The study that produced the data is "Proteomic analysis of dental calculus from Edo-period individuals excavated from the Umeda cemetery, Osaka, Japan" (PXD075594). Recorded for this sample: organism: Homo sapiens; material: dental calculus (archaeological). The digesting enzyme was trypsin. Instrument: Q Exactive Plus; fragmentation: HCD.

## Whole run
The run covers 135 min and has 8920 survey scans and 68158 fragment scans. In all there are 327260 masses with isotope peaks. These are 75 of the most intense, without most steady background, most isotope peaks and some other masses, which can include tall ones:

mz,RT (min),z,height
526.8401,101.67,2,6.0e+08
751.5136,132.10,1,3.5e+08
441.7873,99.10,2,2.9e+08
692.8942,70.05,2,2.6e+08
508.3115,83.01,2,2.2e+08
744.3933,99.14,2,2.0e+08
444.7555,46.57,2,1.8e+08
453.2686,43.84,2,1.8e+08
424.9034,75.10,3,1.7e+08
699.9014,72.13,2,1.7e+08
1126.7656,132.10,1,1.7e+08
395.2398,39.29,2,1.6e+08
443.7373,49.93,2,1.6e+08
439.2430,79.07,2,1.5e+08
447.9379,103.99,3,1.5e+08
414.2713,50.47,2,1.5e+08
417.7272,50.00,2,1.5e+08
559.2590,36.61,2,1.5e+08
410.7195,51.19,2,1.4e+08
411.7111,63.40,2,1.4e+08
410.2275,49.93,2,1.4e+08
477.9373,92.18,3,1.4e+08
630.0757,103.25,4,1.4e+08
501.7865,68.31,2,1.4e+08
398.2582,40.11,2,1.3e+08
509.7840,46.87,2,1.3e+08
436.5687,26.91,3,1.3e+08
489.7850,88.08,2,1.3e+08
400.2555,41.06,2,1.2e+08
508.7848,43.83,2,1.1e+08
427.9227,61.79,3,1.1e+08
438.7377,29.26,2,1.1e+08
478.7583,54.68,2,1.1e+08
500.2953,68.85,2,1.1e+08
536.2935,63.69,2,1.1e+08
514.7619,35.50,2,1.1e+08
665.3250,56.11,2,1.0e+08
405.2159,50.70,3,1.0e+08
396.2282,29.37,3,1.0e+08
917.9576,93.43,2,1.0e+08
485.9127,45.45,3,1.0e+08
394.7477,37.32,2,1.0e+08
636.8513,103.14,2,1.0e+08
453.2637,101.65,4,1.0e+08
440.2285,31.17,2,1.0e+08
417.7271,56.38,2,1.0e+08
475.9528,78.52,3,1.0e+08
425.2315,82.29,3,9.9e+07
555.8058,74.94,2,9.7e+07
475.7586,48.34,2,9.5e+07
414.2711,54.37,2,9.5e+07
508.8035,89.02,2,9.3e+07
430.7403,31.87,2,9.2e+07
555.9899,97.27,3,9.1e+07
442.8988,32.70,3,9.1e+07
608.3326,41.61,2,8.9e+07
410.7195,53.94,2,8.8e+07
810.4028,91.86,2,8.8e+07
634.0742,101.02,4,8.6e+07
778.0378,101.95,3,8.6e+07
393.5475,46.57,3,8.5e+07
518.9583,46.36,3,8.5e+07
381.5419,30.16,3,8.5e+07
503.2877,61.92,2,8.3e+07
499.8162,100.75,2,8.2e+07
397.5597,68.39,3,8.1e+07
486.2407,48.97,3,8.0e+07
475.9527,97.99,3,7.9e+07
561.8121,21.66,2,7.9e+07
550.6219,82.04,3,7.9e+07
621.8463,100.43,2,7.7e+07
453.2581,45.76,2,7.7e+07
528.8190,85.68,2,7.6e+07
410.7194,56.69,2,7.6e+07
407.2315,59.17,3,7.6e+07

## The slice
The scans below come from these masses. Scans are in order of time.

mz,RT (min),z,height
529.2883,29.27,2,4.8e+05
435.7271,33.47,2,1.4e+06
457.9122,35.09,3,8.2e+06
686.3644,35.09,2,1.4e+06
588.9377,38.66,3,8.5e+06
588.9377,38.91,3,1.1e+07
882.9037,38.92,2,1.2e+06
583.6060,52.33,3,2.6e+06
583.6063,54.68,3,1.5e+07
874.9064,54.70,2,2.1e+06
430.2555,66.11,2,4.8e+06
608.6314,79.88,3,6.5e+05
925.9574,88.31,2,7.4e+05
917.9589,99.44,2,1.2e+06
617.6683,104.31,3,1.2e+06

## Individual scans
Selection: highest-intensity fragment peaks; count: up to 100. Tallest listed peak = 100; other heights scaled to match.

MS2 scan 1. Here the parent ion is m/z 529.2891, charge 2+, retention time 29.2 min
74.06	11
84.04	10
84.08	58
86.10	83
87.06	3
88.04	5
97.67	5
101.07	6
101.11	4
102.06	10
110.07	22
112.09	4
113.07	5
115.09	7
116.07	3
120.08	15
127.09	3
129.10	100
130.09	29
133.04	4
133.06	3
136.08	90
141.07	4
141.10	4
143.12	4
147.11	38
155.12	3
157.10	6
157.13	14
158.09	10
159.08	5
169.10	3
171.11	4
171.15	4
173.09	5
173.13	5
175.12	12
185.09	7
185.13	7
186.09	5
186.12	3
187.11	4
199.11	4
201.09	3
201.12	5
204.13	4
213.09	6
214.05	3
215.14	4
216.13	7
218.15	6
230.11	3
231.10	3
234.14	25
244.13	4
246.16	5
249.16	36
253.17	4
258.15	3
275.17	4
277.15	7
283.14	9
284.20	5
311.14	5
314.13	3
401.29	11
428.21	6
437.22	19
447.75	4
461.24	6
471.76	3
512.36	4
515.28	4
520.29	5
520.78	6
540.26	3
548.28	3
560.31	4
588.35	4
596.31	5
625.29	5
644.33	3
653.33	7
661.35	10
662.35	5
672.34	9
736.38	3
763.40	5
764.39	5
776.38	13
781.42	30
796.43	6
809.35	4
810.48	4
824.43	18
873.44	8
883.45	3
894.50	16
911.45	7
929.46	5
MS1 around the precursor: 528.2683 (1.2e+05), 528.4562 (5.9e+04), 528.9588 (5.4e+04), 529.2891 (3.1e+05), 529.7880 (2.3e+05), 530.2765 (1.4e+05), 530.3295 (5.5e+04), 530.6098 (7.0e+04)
Fragment assignments:
- 147.11: y1
- 234.14: y2
- 781.42: y6
- 894.50: y7
- 447.75: y7++
- 277.15: b2
- 596.31: b4
- 824.43: b6
- 911.45: b7
- 129.10: y1-H2O
- 130.09: y1-NH3
- 216.13: y2-H2O
- 764.39: y6-NH3
- 249.16: a2
- 796.43: a6
- 520.29: parent-H2O++
- 520.78: parent-NH3++
- 548.28: internal-YRVQ[Deamidated]
- 84.08: immonium K-NH3
- 86.10: immonium L/I
- 101.11: immonium K
- 112.09: immonium R-NH3
- 136.08: immonium Y
Best hit: YLYRVQ[Deamidated]SK (95%)

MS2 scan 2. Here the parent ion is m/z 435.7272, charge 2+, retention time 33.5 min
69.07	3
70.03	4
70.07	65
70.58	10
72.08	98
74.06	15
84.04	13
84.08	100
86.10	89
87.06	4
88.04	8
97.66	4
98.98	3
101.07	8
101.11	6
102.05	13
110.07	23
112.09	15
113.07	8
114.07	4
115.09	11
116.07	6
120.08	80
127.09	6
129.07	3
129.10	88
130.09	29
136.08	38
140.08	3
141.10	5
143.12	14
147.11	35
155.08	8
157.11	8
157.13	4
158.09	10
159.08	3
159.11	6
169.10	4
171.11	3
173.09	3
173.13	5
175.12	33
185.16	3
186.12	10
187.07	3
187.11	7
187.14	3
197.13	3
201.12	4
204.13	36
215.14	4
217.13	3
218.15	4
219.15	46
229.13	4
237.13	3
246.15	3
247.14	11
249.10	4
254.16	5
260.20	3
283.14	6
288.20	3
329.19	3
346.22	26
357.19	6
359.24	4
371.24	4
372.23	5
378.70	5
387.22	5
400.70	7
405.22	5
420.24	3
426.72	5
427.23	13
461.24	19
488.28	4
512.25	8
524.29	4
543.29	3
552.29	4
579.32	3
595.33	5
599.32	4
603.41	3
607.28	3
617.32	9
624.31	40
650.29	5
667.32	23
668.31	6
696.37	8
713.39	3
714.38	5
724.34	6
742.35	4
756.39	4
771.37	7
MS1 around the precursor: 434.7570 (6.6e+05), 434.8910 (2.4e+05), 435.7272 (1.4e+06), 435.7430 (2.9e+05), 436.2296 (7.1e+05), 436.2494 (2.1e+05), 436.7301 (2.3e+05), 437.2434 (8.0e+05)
Fragment assignments:
- 147.11: y1
- 204.13: y2
- 405.22: b3
- 552.29: b4
- 667.32: b5
- 724.34: b6
- 129.10: y1-H2O
- 130.09: y1-NH3
- 186.12: y2-H2O
- 187.11: y2-NH3
- 387.22: b3-H2O
- 650.29: b5-NH3
- 524.29: a4
- 426.72: parent-H2O++
- 74.06: immonium T
- 84.08: immonium K-NH3
- 88.04: immonium D
- 101.11: immonium K
- 112.09: immonium R-NH3
- 120.08: immonium F
Best hit: RFTFDGK (40%)

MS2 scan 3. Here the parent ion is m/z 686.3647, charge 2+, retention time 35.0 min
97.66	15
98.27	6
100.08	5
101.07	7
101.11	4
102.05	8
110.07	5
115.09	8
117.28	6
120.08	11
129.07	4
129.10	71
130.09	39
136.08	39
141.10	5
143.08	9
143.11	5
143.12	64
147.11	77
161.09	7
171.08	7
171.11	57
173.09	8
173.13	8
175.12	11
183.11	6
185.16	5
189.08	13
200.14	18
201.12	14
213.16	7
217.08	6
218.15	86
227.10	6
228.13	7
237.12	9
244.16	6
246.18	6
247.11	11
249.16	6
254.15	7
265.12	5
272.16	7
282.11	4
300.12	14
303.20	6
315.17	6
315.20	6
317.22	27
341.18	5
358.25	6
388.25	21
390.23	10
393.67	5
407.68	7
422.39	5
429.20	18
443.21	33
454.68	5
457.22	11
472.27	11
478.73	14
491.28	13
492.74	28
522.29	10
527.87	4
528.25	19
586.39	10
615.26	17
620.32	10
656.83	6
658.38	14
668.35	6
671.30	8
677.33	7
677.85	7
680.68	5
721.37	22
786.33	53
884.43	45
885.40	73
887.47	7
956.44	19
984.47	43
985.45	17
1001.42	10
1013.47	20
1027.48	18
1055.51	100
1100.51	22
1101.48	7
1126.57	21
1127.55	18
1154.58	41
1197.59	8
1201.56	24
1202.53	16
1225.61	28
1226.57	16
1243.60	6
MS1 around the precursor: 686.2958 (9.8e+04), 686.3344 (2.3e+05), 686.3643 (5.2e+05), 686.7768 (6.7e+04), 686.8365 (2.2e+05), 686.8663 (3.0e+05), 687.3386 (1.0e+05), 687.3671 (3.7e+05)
Fragment assignments:
- 147.11: y1
- 218.15: y2
- 317.22: y3
- 388.25: y4
- 586.39: y6
- 887.47: y9
- 522.29: y10++
- 143.08: b2
- 786.33: b8
- 393.67: b8++
- 885.40: b9
- 443.21: b9++
- 984.47: b10
- 492.74: b10++
- 1055.51: b11
- 528.25: b11++
- 1154.58: b12
- 1225.61: b13
- 129.10: y1-H2O
- 130.09: y1-NH3
- 200.14: y2-H2O
- 201.12: y2-NH3
- 115.09: a2
- 677.85: parent-NH3++
- 143.12: internal-VA-CO
- 171.11: internal-VA
- 101.11: immonium K
- 102.05: immonium E
Best hit: AAADRGEDVVAVAK (99%)

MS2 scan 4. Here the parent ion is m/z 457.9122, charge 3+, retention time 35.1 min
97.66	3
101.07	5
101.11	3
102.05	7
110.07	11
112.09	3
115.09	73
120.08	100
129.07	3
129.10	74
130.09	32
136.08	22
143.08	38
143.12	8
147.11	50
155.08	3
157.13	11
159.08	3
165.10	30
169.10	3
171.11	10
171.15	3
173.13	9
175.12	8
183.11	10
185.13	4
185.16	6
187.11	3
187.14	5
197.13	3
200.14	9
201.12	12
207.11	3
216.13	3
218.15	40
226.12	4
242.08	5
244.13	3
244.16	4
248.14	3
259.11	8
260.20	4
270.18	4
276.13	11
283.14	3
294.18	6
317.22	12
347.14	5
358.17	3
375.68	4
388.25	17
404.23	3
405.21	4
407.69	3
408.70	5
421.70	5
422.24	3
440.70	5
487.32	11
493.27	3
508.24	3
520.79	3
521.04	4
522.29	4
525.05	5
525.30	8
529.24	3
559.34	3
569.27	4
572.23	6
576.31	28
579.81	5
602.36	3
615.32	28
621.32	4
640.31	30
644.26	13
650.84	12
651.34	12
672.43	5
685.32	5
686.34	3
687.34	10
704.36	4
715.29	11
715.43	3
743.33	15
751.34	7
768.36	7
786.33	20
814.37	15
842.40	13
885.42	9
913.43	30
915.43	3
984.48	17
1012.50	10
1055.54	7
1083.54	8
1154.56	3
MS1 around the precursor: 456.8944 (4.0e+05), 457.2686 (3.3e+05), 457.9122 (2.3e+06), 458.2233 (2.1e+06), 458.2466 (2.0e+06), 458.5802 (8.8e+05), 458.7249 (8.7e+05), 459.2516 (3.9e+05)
The same neutral mass as scan 3, in a different charge state and at about the same time. Shared peaks include that scan's b2, b8, y1, y2, y3, y4 and y10++.
Fragment assignments:
- 147.11: y1
- 218.15: y2
- 317.22: y3
- 388.25: y4
- 487.32: y5
- 244.16: y5++
- 522.29: y10++
- 579.81: y11++
- 615.32: y12++
- 650.84: y13++
- 143.08: b2
- 786.33: b8
- 129.10: y1-H2O
- 130.09: y1-NH3
- 200.14: y2-H2O
- 201.12: y2-NH3
- 115.09: a2
- 270.18: internal-VVA
- 101.11: immonium K
- 102.05: immonium E
- 112.09: immonium R-NH3
- 651.34: y13++ isotope
Best hit: AAADRGEDVVAVAK (99%)

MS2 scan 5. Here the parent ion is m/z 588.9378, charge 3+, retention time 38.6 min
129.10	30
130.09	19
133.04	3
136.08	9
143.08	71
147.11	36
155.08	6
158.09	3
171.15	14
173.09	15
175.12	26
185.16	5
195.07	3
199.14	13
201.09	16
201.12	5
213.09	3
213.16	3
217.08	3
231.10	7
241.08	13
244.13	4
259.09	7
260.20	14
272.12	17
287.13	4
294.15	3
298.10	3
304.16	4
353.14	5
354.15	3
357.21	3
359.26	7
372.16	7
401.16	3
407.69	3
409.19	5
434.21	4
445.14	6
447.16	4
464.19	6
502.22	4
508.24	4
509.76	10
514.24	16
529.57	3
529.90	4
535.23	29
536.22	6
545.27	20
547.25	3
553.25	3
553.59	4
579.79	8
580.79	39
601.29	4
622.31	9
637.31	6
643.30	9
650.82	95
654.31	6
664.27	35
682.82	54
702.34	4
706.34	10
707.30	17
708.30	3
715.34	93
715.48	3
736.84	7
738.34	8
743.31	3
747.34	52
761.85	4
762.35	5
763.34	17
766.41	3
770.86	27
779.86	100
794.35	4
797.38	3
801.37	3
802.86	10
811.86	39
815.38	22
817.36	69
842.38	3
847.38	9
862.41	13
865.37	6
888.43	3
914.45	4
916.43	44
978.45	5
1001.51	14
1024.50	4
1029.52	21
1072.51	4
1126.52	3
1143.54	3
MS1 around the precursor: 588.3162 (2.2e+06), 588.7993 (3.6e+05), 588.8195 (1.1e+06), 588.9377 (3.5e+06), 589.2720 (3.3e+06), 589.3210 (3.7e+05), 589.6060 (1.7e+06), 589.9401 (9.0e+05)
Fragment assignments:
- 175.12: y1
- 304.16: y2
- 464.19: y3
- 535.23: y4
- 664.27: y5
- 763.34: y6
- 862.41: y7
- 509.76: y8++
- 545.27: y9++
- 580.79: y10++
- 654.31: y11++
- 682.82: y12++
- 747.34: y13++
- 811.86: y14++
- 847.38: y15++
- 143.08: b2
- 272.12: b3
- 401.16: b4
- 158.09: y1-NH3
- 287.13: y2-NH3
- 447.16: y3-NH3
- 1072.51: y9-NH3
- 1143.54: y10-NH3
- 622.31: y11-CH4SO++
- 650.82: y12-CH4SO++
- 715.34: y13-CH4SO++
- 738.34: y13-H2O++
- 779.86: y14-CH4SO++
- 802.86: y14-H2O++
- 815.38: y15-CH4SO++
- 244.13: a3
- 133.04: immonium C(cam)
Best hit: AAEEGM[Oxidation]AARVVEAC[Carbamidomethyl]ER (99%)

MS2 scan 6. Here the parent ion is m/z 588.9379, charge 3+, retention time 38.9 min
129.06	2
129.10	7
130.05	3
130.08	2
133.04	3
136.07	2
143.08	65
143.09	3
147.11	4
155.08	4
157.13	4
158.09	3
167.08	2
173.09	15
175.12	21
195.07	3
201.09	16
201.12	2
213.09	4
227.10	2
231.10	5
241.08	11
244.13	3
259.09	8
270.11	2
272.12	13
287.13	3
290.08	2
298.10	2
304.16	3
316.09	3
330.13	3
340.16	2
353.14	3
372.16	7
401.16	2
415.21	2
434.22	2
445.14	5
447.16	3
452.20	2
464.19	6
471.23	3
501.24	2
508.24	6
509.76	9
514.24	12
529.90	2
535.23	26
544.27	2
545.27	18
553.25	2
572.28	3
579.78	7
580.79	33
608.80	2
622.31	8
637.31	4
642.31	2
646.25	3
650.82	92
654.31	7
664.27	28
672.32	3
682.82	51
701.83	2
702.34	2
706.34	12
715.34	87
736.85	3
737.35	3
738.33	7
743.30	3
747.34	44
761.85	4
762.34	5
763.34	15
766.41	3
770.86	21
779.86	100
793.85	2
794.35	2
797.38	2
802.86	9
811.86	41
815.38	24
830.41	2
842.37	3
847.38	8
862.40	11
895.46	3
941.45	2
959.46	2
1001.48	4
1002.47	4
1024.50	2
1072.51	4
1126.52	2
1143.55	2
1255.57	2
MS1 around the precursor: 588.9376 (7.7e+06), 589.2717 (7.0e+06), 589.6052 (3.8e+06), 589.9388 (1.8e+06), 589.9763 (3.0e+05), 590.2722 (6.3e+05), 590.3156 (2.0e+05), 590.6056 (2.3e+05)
The same precursor as scan 5 and at about the same time. Shared peaks include that scan's y8++, y9++, y10++, y11++, y12++, y13++, y14++ and y15++.
Fragment assignments:
- 175.12: y1
- 304.16: y2
- 464.19: y3
- 535.23: y4
- 664.27: y5
- 763.34: y6
- 862.40: y7
- 509.76: y8++
- 545.27: y9++
- 580.79: y10++
- 654.31: y11++
- 682.82: y12++
- 747.34: y13++
- 811.86: y14++
- 847.38: y15++
- 143.08: b2
- 272.12: b3
- 401.16: b4
- 452.20: b9++
- 158.09: y1-NH3
- 287.13: y2-NH3
- 447.16: y3-NH3
- 646.25: y5-H2O
- 1001.48: y8-NH3
- 501.24: y8-NH3++
- 1072.51: y9-NH3
- 1143.55: y10-NH3
- 572.28: y10-NH3++
- 622.31: y11-CH4SO++
- 650.82: y12-CH4SO++
- 715.34: y13-CH4SO++
- 738.33: y13-H2O++
- 779.86: y14-CH4SO++
- 802.86: y14-H2O++
- 815.38: y15-CH4SO++
- 244.13: a3
- 173.09: internal-AE-CO
- 201.09: internal-AE
- 231.10: internal-EE-CO
- 241.08: internal-EE-H2O
- 259.09: internal-EE
- 290.08: internal-C[Carbamidomethyl]E
- 330.13: internal-AEE
- 133.04: immonium C(cam)
Best hit: AAEEGM[Oxidation]AARVVEAC[Carbamidomethyl]ER (99%)

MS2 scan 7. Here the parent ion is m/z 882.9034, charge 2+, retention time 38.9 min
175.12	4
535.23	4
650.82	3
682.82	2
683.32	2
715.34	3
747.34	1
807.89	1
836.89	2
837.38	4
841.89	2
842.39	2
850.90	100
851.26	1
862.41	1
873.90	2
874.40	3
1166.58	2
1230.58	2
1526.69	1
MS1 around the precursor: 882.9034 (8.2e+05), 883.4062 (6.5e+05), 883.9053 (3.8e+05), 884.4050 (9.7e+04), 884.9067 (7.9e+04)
The same neutral mass as scan 6, at another charge and at about the same time. Recurring here: scan 6's y1, y4, y7, y12++ and y13++.
Fragment assignments:
- 175.12: y1
- 535.23: y4
- 862.41: y7
- 682.82: y12++
- 747.34: y13++
- 1230.58: b12
- 650.82: y12-CH4SO++
- 715.34: y13-CH4SO++
- 1166.58: b12-CH4SO
- 1526.69: b15-CH4SO
- 850.90: parent-CH4SO++
- 873.90: parent-H2O++
- 874.40: parent-NH3++
- 683.32: y12++ isotope
Best hit: AAEEGM[Oxidation]AARVVEAC[Carbamidomethyl]ER (90%)

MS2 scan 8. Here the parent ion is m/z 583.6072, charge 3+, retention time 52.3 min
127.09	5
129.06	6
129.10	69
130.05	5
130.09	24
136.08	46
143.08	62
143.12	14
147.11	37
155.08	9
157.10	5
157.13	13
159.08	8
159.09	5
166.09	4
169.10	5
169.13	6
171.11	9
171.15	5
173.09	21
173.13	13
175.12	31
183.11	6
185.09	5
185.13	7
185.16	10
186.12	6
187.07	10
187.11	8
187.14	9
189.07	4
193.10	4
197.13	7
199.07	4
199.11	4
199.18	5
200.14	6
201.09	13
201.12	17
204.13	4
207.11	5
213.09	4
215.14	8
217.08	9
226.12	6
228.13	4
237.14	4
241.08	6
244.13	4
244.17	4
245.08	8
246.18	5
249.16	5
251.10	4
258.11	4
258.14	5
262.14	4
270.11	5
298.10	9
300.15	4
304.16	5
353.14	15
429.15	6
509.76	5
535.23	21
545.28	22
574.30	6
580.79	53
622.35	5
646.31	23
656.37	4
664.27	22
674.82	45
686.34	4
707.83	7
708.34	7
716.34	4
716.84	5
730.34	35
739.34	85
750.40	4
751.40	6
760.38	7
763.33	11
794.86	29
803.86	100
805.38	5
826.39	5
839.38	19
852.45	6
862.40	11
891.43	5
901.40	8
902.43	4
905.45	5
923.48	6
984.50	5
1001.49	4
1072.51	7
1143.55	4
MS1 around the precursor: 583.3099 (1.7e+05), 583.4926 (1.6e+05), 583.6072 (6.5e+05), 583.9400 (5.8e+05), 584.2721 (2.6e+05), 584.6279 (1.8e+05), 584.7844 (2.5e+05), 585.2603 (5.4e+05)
Compared with scan 5, the neutral mass is about 15.99 Da lighter. Recurring here: scan 5's y2, y4, y5, y6, y7, y8++, y9++ and y10++. Moved by the same mass, divided by the ion's charge: scan 5's y11++ to 646.31, y12++ to 674.82, y13++ to 739.34, y14++ to 803.86, y15++ to 839.38.
Fragment assignments:
- 175.12: y1
- 304.16: y2
- 535.23: y4
- 664.27: y5
- 763.33: y6
- 862.40: y7
- 509.76: y8++
- 545.28: y9++
- 580.79: y10++
- 646.31: y11++
- 674.82: y12++
- 739.34: y13++
- 803.86: y14++
- 839.38: y15++
- 143.08: b2
- 1001.49: y8-NH3
- 1072.51: y9-NH3
- 1143.55: y10-NH3
- 730.34: y13-H2O++
- 794.86: y14-H2O++
- 244.13: a3
- 159.08: internal-EG-CO
- 173.09: internal-AE-CO
- 187.07: internal-EG
- 189.07: internal-GM
- 201.09: internal-AE
- 300.15: internal-VEA
Best hit: AAEEGMAARVVEAC[Carbamidomethyl]ER (99%)

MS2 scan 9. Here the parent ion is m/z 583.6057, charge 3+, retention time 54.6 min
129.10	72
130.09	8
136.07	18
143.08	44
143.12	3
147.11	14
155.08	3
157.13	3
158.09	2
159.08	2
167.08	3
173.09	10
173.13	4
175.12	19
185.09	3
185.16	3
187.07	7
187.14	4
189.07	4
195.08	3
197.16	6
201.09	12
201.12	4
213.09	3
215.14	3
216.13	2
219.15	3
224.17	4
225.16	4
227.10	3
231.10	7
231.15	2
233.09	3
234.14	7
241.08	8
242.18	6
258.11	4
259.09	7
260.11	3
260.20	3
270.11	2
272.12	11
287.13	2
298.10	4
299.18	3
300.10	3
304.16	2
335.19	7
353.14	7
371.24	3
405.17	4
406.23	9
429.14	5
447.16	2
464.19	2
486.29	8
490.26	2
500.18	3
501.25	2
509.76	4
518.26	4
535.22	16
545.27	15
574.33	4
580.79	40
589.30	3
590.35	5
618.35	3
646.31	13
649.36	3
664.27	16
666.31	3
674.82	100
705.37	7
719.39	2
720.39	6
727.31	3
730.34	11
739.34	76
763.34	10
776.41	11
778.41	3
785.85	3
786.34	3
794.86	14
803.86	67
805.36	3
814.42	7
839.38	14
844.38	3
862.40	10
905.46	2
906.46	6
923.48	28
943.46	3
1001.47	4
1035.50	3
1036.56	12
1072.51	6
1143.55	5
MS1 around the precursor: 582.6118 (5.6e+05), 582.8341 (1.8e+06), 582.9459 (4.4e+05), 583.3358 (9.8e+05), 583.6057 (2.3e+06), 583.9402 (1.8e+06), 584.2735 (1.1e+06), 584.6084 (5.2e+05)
Same precursor as scan 8, but 2 min later. The peaks in common include scan 8's y8++, y9++, y10++, y11++, y12++, y13++, y14++ and y15++.
Fragment assignments:
- 175.12: y1
- 304.16: y2
- 464.19: y3
- 535.22: y4
- 664.27: y5
- 763.34: y6
- 862.40: y7
- 509.76: y8++
- 545.27: y9++
- 580.79: y10++
- 646.31: y11++
- 674.82: y12++
- 739.34: y13++
- 803.86: y14++
- 839.38: y15++
- 143.08: b2
- 272.12: b3
- 158.09: y1-NH3
- 287.13: y2-NH3
- 447.16: y3-NH3
- 1001.47: y8-NH3
- 501.25: y8-NH3++
- 1072.51: y9-NH3
- 1143.55: y10-NH3
- 666.31: y12-NH3++
- 730.34: y13-H2O++
- 794.86: y14-H2O++
- 159.08: internal-EG-CO
- 173.09: internal-AE-CO
- 187.07: internal-EG
- 189.07: internal-GM
- 201.09: internal-AE
- 231.10: internal-EE-CO
- 241.08: internal-EE-H2O
- 259.09: internal-EE
- 260.11: internal-GMA
- 299.18: internal-AAR
Best hit: AAEEGMAARVVEAC[Carbamidomethyl]ER (99%)
Likely also present: KLFADAIATSK/2 at m/z 582.83, with y1 147.11, y2 234.14, b2 242.18, y3 335.19, y4 406.23, y6 590.35, y7 705.37, y8 776.41, y9 923.48, y10 1036.56

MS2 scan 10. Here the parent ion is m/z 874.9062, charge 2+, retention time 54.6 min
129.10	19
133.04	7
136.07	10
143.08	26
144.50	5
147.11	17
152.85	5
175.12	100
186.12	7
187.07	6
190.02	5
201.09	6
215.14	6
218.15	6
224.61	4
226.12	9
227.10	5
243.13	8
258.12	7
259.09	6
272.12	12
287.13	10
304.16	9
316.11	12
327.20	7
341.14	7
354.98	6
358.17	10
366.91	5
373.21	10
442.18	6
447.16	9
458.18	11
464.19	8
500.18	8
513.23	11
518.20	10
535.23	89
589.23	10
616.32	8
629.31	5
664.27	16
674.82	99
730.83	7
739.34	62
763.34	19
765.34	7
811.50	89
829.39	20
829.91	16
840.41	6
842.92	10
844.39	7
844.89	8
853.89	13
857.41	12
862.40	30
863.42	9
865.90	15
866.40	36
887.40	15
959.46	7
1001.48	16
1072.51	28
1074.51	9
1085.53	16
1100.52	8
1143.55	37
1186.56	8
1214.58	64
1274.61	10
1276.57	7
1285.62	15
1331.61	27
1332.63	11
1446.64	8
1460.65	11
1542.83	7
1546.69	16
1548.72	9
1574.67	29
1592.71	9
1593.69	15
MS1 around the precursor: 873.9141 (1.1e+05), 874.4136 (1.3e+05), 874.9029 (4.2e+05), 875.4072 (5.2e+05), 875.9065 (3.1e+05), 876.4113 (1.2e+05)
Same neutral mass as scan 8, in a different charge state, but 2 min later. Recurring here: scan 8's y1, y2, y4, y5, y6, y7, y12++ and y13++.
Fragment assignments:
- 175.12: y1
- 304.16: y2
- 464.19: y3
- 535.23: y4
- 664.27: y5
- 763.34: y6
- 862.40: y7
- 674.82: y12++
- 739.34: y13++
- 143.08: b2
- 272.12: b3
- 458.18: b5
- 589.23: b6
- 887.40: b9
- 1085.53: b11
- 1214.58: b12
- 1285.62: b13
- 1574.67: b15
- 287.13: y2-NH3
- 447.16: y3-NH3
- 518.20: y4-NH3
- 844.39: y7-H2O
- 1001.48: y8-NH3
- 1072.51: y9-NH3
- 1143.55: y10-NH3
- 1274.61: y11-NH3
- 1331.61: y12-NH3
- 1460.65: y13-NH3
- 730.83: y13-NH3++
- 1546.69: a15
- 865.90: parent-H2O++
- 866.40: parent-NH3++
- 187.07: internal-EG
- 201.09: internal-AE
- 259.09: internal-EE
- 316.11: internal-EEG
- 133.04: immonium C(cam)
Best hit: AAEEGMAARVVEAC[Carbamidomethyl]ER (99%)

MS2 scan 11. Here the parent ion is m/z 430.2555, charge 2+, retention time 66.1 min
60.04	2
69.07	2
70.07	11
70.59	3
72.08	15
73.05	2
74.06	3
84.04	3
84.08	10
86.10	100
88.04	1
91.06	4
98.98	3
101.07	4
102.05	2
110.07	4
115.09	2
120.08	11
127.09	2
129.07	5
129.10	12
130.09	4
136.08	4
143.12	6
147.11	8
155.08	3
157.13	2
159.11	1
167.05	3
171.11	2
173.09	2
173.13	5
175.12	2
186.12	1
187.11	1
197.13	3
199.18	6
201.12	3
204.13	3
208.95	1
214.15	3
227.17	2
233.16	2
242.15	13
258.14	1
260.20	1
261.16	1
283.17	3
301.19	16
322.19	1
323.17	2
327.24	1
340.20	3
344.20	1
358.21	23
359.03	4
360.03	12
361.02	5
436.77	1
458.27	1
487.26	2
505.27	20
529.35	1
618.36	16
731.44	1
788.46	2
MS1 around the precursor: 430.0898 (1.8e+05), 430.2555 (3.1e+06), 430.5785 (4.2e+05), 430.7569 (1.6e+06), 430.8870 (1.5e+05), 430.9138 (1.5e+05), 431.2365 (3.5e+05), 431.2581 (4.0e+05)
Fragment assignments:
- 147.11: y1
- 204.13: y2
- 301.19: y3
- 358.21: y4
- 505.27: y5
- 618.36: y6
- 731.44: y7
- 788.46: y8
- 129.07: b2
- 242.15: b3
- 129.10: y1-H2O
- 130.09: y1-NH3
- 186.12: y2-H2O
- 187.11: y2-NH3
- 283.17: y3-H2O
- 340.20: y4-H2O
- 101.07: a2
- 214.15: a3
- 127.09: internal-GP-CO
- 143.12: internal-GI-CO
- 155.08: internal-GP
- 171.11: internal-GI
- 199.18: internal-IL-CO
- 227.17: internal-IL
- 233.16: internal-LF-CO
- 261.16: internal-LF
- 70.07: immonium P
- 84.08: immonium K-NH3
- 86.10: immonium L/I
- 120.08: immonium F
Best hit: AGILFGPGK (99%)

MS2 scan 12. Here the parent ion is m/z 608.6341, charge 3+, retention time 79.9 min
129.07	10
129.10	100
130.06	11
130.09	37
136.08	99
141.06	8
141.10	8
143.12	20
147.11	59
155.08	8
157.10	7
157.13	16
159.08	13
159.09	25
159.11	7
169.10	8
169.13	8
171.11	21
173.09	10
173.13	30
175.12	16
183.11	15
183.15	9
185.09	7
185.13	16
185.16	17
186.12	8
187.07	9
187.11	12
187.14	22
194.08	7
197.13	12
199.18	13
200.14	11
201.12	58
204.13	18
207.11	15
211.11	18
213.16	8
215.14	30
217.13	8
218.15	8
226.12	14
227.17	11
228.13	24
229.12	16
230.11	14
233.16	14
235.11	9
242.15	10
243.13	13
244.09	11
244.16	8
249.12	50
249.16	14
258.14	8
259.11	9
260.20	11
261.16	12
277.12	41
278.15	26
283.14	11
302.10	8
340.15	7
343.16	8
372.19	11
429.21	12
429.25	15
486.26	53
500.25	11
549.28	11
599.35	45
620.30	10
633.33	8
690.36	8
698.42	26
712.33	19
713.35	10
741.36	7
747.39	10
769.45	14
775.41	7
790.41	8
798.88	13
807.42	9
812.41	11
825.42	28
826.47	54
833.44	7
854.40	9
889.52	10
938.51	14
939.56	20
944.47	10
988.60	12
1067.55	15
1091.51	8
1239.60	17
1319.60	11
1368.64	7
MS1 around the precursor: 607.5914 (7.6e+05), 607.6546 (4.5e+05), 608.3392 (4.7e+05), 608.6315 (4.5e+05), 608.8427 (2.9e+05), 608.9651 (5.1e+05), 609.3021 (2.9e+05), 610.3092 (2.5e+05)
Fragment assignments:
- 147.11: y1
- 278.15: y2
- 549.28: y4
- 712.33: y5
- 825.42: y6
- 938.51: y7
- 1067.55: y8
- 1239.60: y10
- 620.30: y10++
- 1368.64: y11
- 741.36: y12++
- 798.88: y13++
- 228.13: b2
- 343.16: b3
- 129.10: y1-H2O
- 130.09: y1-NH3
- 807.42: y6-H2O
- 211.11: b2-NH3
- 200.14: a2
- 302.10: internal-EGD
- 136.08: immonium Y
Best hit: VQDLEGDEILYRDMK (99%)

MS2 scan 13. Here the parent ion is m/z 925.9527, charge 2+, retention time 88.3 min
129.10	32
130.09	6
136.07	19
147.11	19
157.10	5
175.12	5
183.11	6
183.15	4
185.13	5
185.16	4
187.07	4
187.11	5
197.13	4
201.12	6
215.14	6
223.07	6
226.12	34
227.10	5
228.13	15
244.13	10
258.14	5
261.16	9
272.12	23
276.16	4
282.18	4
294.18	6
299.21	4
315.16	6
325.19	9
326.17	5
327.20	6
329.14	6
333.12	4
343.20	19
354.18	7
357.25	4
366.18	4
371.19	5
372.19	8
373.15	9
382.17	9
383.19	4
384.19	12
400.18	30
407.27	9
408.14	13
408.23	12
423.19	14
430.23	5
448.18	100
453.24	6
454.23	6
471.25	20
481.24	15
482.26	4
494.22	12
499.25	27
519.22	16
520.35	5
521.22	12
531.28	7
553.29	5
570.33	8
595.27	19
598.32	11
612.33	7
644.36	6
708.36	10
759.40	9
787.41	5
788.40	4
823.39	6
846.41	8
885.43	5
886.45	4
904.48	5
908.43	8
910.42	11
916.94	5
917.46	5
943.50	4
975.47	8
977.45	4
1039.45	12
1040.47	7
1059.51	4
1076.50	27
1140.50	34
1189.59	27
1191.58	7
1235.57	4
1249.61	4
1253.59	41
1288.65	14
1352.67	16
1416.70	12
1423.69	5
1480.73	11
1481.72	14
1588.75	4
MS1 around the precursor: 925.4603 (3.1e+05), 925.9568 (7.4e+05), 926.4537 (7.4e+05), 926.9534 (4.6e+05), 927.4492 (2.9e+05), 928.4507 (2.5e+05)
Fragment assignments:
- 147.11: y1
- 276.16: y2
- 423.19: y3
- 494.22: y4
- 595.27: y5
- 708.36: y6
- 823.39: y7
- 910.42: y8
- 1039.45: y9
- 1140.50: y10
- 1253.59: y11
- 1352.67: y12
- 1423.69: y13
- 1480.73: y14
- 272.12: b3
- 371.19: b4
- 499.25: b6
- 598.32: b7
- 129.10: y1-H2O
- 130.09: y1-NH3
- 258.14: y2-H2O
- 531.28: y5-CH4SO
- 644.36: y6-CH4SO
- 1076.50: y10-CH4SO
- 1189.59: y11-CH4SO
- 1235.57: y11-H2O
- 1288.65: y12-CH4SO
- 481.24: b6-H2O
- 187.11: a2
- 244.13: a3
- 343.20: a4
- 471.25: a6
- 570.33: a7
- 916.94: parent-H2O++
- 228.13: internal-VGA
- 327.20: internal-VGAV
- 329.14: internal-N[Deamidated]GVG
Best hit: VN[Deamidated]GVGAVLTESDITAM[Oxidation]EK (98%)

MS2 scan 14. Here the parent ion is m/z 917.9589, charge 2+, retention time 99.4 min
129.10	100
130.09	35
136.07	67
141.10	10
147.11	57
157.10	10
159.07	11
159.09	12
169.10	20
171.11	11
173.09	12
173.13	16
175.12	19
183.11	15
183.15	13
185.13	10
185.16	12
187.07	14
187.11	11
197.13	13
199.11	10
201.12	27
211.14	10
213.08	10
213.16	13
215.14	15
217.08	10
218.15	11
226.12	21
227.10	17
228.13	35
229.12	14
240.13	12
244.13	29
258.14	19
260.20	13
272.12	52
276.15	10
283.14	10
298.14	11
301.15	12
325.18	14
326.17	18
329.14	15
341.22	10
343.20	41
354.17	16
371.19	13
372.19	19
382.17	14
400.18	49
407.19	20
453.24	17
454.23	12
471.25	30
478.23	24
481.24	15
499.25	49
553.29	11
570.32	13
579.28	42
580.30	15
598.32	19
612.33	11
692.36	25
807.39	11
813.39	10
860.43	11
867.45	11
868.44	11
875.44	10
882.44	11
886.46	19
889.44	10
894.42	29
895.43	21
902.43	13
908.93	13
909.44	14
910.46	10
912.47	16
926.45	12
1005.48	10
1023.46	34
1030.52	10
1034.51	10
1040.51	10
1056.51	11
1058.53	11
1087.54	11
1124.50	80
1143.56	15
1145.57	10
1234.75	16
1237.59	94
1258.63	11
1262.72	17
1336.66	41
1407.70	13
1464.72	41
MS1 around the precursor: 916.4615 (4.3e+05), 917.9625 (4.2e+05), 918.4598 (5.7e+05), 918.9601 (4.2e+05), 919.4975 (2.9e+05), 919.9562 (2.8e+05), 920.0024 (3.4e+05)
Compared with scan 13, the neutral mass is about 15.99 Da lighter. Shared peaks include scan 13's b3, b4, b6, b7, y1 and y2. Moved by the same mass: scan 13's y3 to 407.19, y4 to 478.23, y5 to 579.28, y6 to 692.36, y7 to 807.39.
Fragment assignments:
- 147.11: y1
- 276.15: y2
- 407.19: y3
- 478.23: y4
- 579.28: y5
- 692.36: y6
- 807.39: y7
- 894.42: y8
- 1023.46: y9
- 1124.50: y10
- 1237.59: y11
- 1336.66: y12
- 1407.70: y13
- 1464.72: y14
- 272.12: b3
- 371.19: b4
- 499.25: b6
- 598.32: b7
- 129.10: y1-H2O
- 130.09: y1-NH3
- 258.14: y2-H2O
- 481.24: b6-H2O
- 187.11: a2
- 244.13: a3
- 343.20: a4
- 471.25: a6
- 570.32: a7
- 909.44: parent-NH3++
- 157.10: internal-GV
- 171.11: internal-AV
- 173.09: internal-TA
- 185.16: internal-VL-CO
- 197.13: internal-LT-H2O
- 201.12: internal-DI-CO
- 213.16: internal-VL
- 215.14: internal-LT
- 217.08: internal-ES
- 228.13: internal-VGA
- 229.12: internal-DI
- 329.14: internal-N[Deamidated]GVG
- 341.22: internal-GAVL
Best hit: VN[Deamidated]GVGAVLTESDITAMEK (98%)

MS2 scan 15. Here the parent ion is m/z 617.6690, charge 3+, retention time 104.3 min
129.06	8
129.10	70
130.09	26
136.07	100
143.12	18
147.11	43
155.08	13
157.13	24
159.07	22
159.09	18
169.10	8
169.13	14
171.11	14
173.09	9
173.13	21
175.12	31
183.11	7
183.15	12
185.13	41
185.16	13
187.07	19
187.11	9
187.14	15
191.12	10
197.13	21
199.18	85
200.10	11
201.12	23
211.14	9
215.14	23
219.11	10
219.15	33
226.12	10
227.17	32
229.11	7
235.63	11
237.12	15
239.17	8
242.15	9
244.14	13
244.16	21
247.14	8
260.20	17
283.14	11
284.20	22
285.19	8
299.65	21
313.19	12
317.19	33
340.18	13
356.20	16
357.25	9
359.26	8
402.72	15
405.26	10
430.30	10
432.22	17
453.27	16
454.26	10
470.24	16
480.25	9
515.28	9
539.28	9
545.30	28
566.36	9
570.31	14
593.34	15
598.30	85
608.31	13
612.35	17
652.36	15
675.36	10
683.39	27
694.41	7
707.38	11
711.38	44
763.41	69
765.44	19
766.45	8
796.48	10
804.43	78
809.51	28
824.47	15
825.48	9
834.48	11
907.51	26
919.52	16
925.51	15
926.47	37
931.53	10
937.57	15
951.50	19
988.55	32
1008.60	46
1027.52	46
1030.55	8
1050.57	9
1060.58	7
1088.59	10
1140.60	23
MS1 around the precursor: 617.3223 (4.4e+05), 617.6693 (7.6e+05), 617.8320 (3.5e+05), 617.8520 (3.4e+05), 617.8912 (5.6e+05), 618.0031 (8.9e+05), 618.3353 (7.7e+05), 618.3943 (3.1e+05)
Fragment assignments:
- 175.12: y1
- 317.19: y3
- 432.22: y4
- 545.30: y5
- 763.41: y7
- 926.47: y8
- 1027.52: y9
- 1140.60: y10
- 356.20: b4
- 470.24: b5
- 235.63: b5++
- 598.30: b6
- 299.65: b6++
- 711.38: b7
- 824.47: b8
- 925.51: b9
- 1088.59: b10
- 907.51: b9-H2O
- 570.31: a6
- 683.39: a7
- 1060.58: a10
- 200.10: internal-AGA
- 136.07: immonium Y
Best hit: RAGANQILTYFALDAAR (99%)

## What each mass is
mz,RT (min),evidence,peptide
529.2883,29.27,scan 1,YLYRVQ[Deamidated]SK
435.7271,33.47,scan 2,RFTFDGK (only a guess)
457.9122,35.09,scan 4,AAADRGEDVVAVAK
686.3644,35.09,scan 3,AAADRGEDVVAVAK
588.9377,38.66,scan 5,AAEEGM[Oxidation]AARVVEAC[Carbamidomethyl]ER
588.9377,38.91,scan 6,AAEEGM[Oxidation]AARVVEAC[Carbamidomethyl]ER
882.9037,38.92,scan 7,AAEEGM[Oxidation]AARVVEAC[Carbamidomethyl]ER
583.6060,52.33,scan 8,AAEEGMAARVVEAC[Carbamidomethyl]ER
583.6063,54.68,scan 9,AAEEGMAARVVEAC[Carbamidomethyl]ER
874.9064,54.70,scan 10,AAEEGMAARVVEAC[Carbamidomethyl]ER
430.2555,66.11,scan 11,AGILFGPGK
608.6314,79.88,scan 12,VQDLEGDEILYRDMK
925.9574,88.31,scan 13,VN[Deamidated]GVGAVLTESDITAM[Oxidation]EK
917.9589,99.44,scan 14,VN[Deamidated]GVGAVLTESDITAMEK
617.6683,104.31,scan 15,RAGANQILTYFALDAAR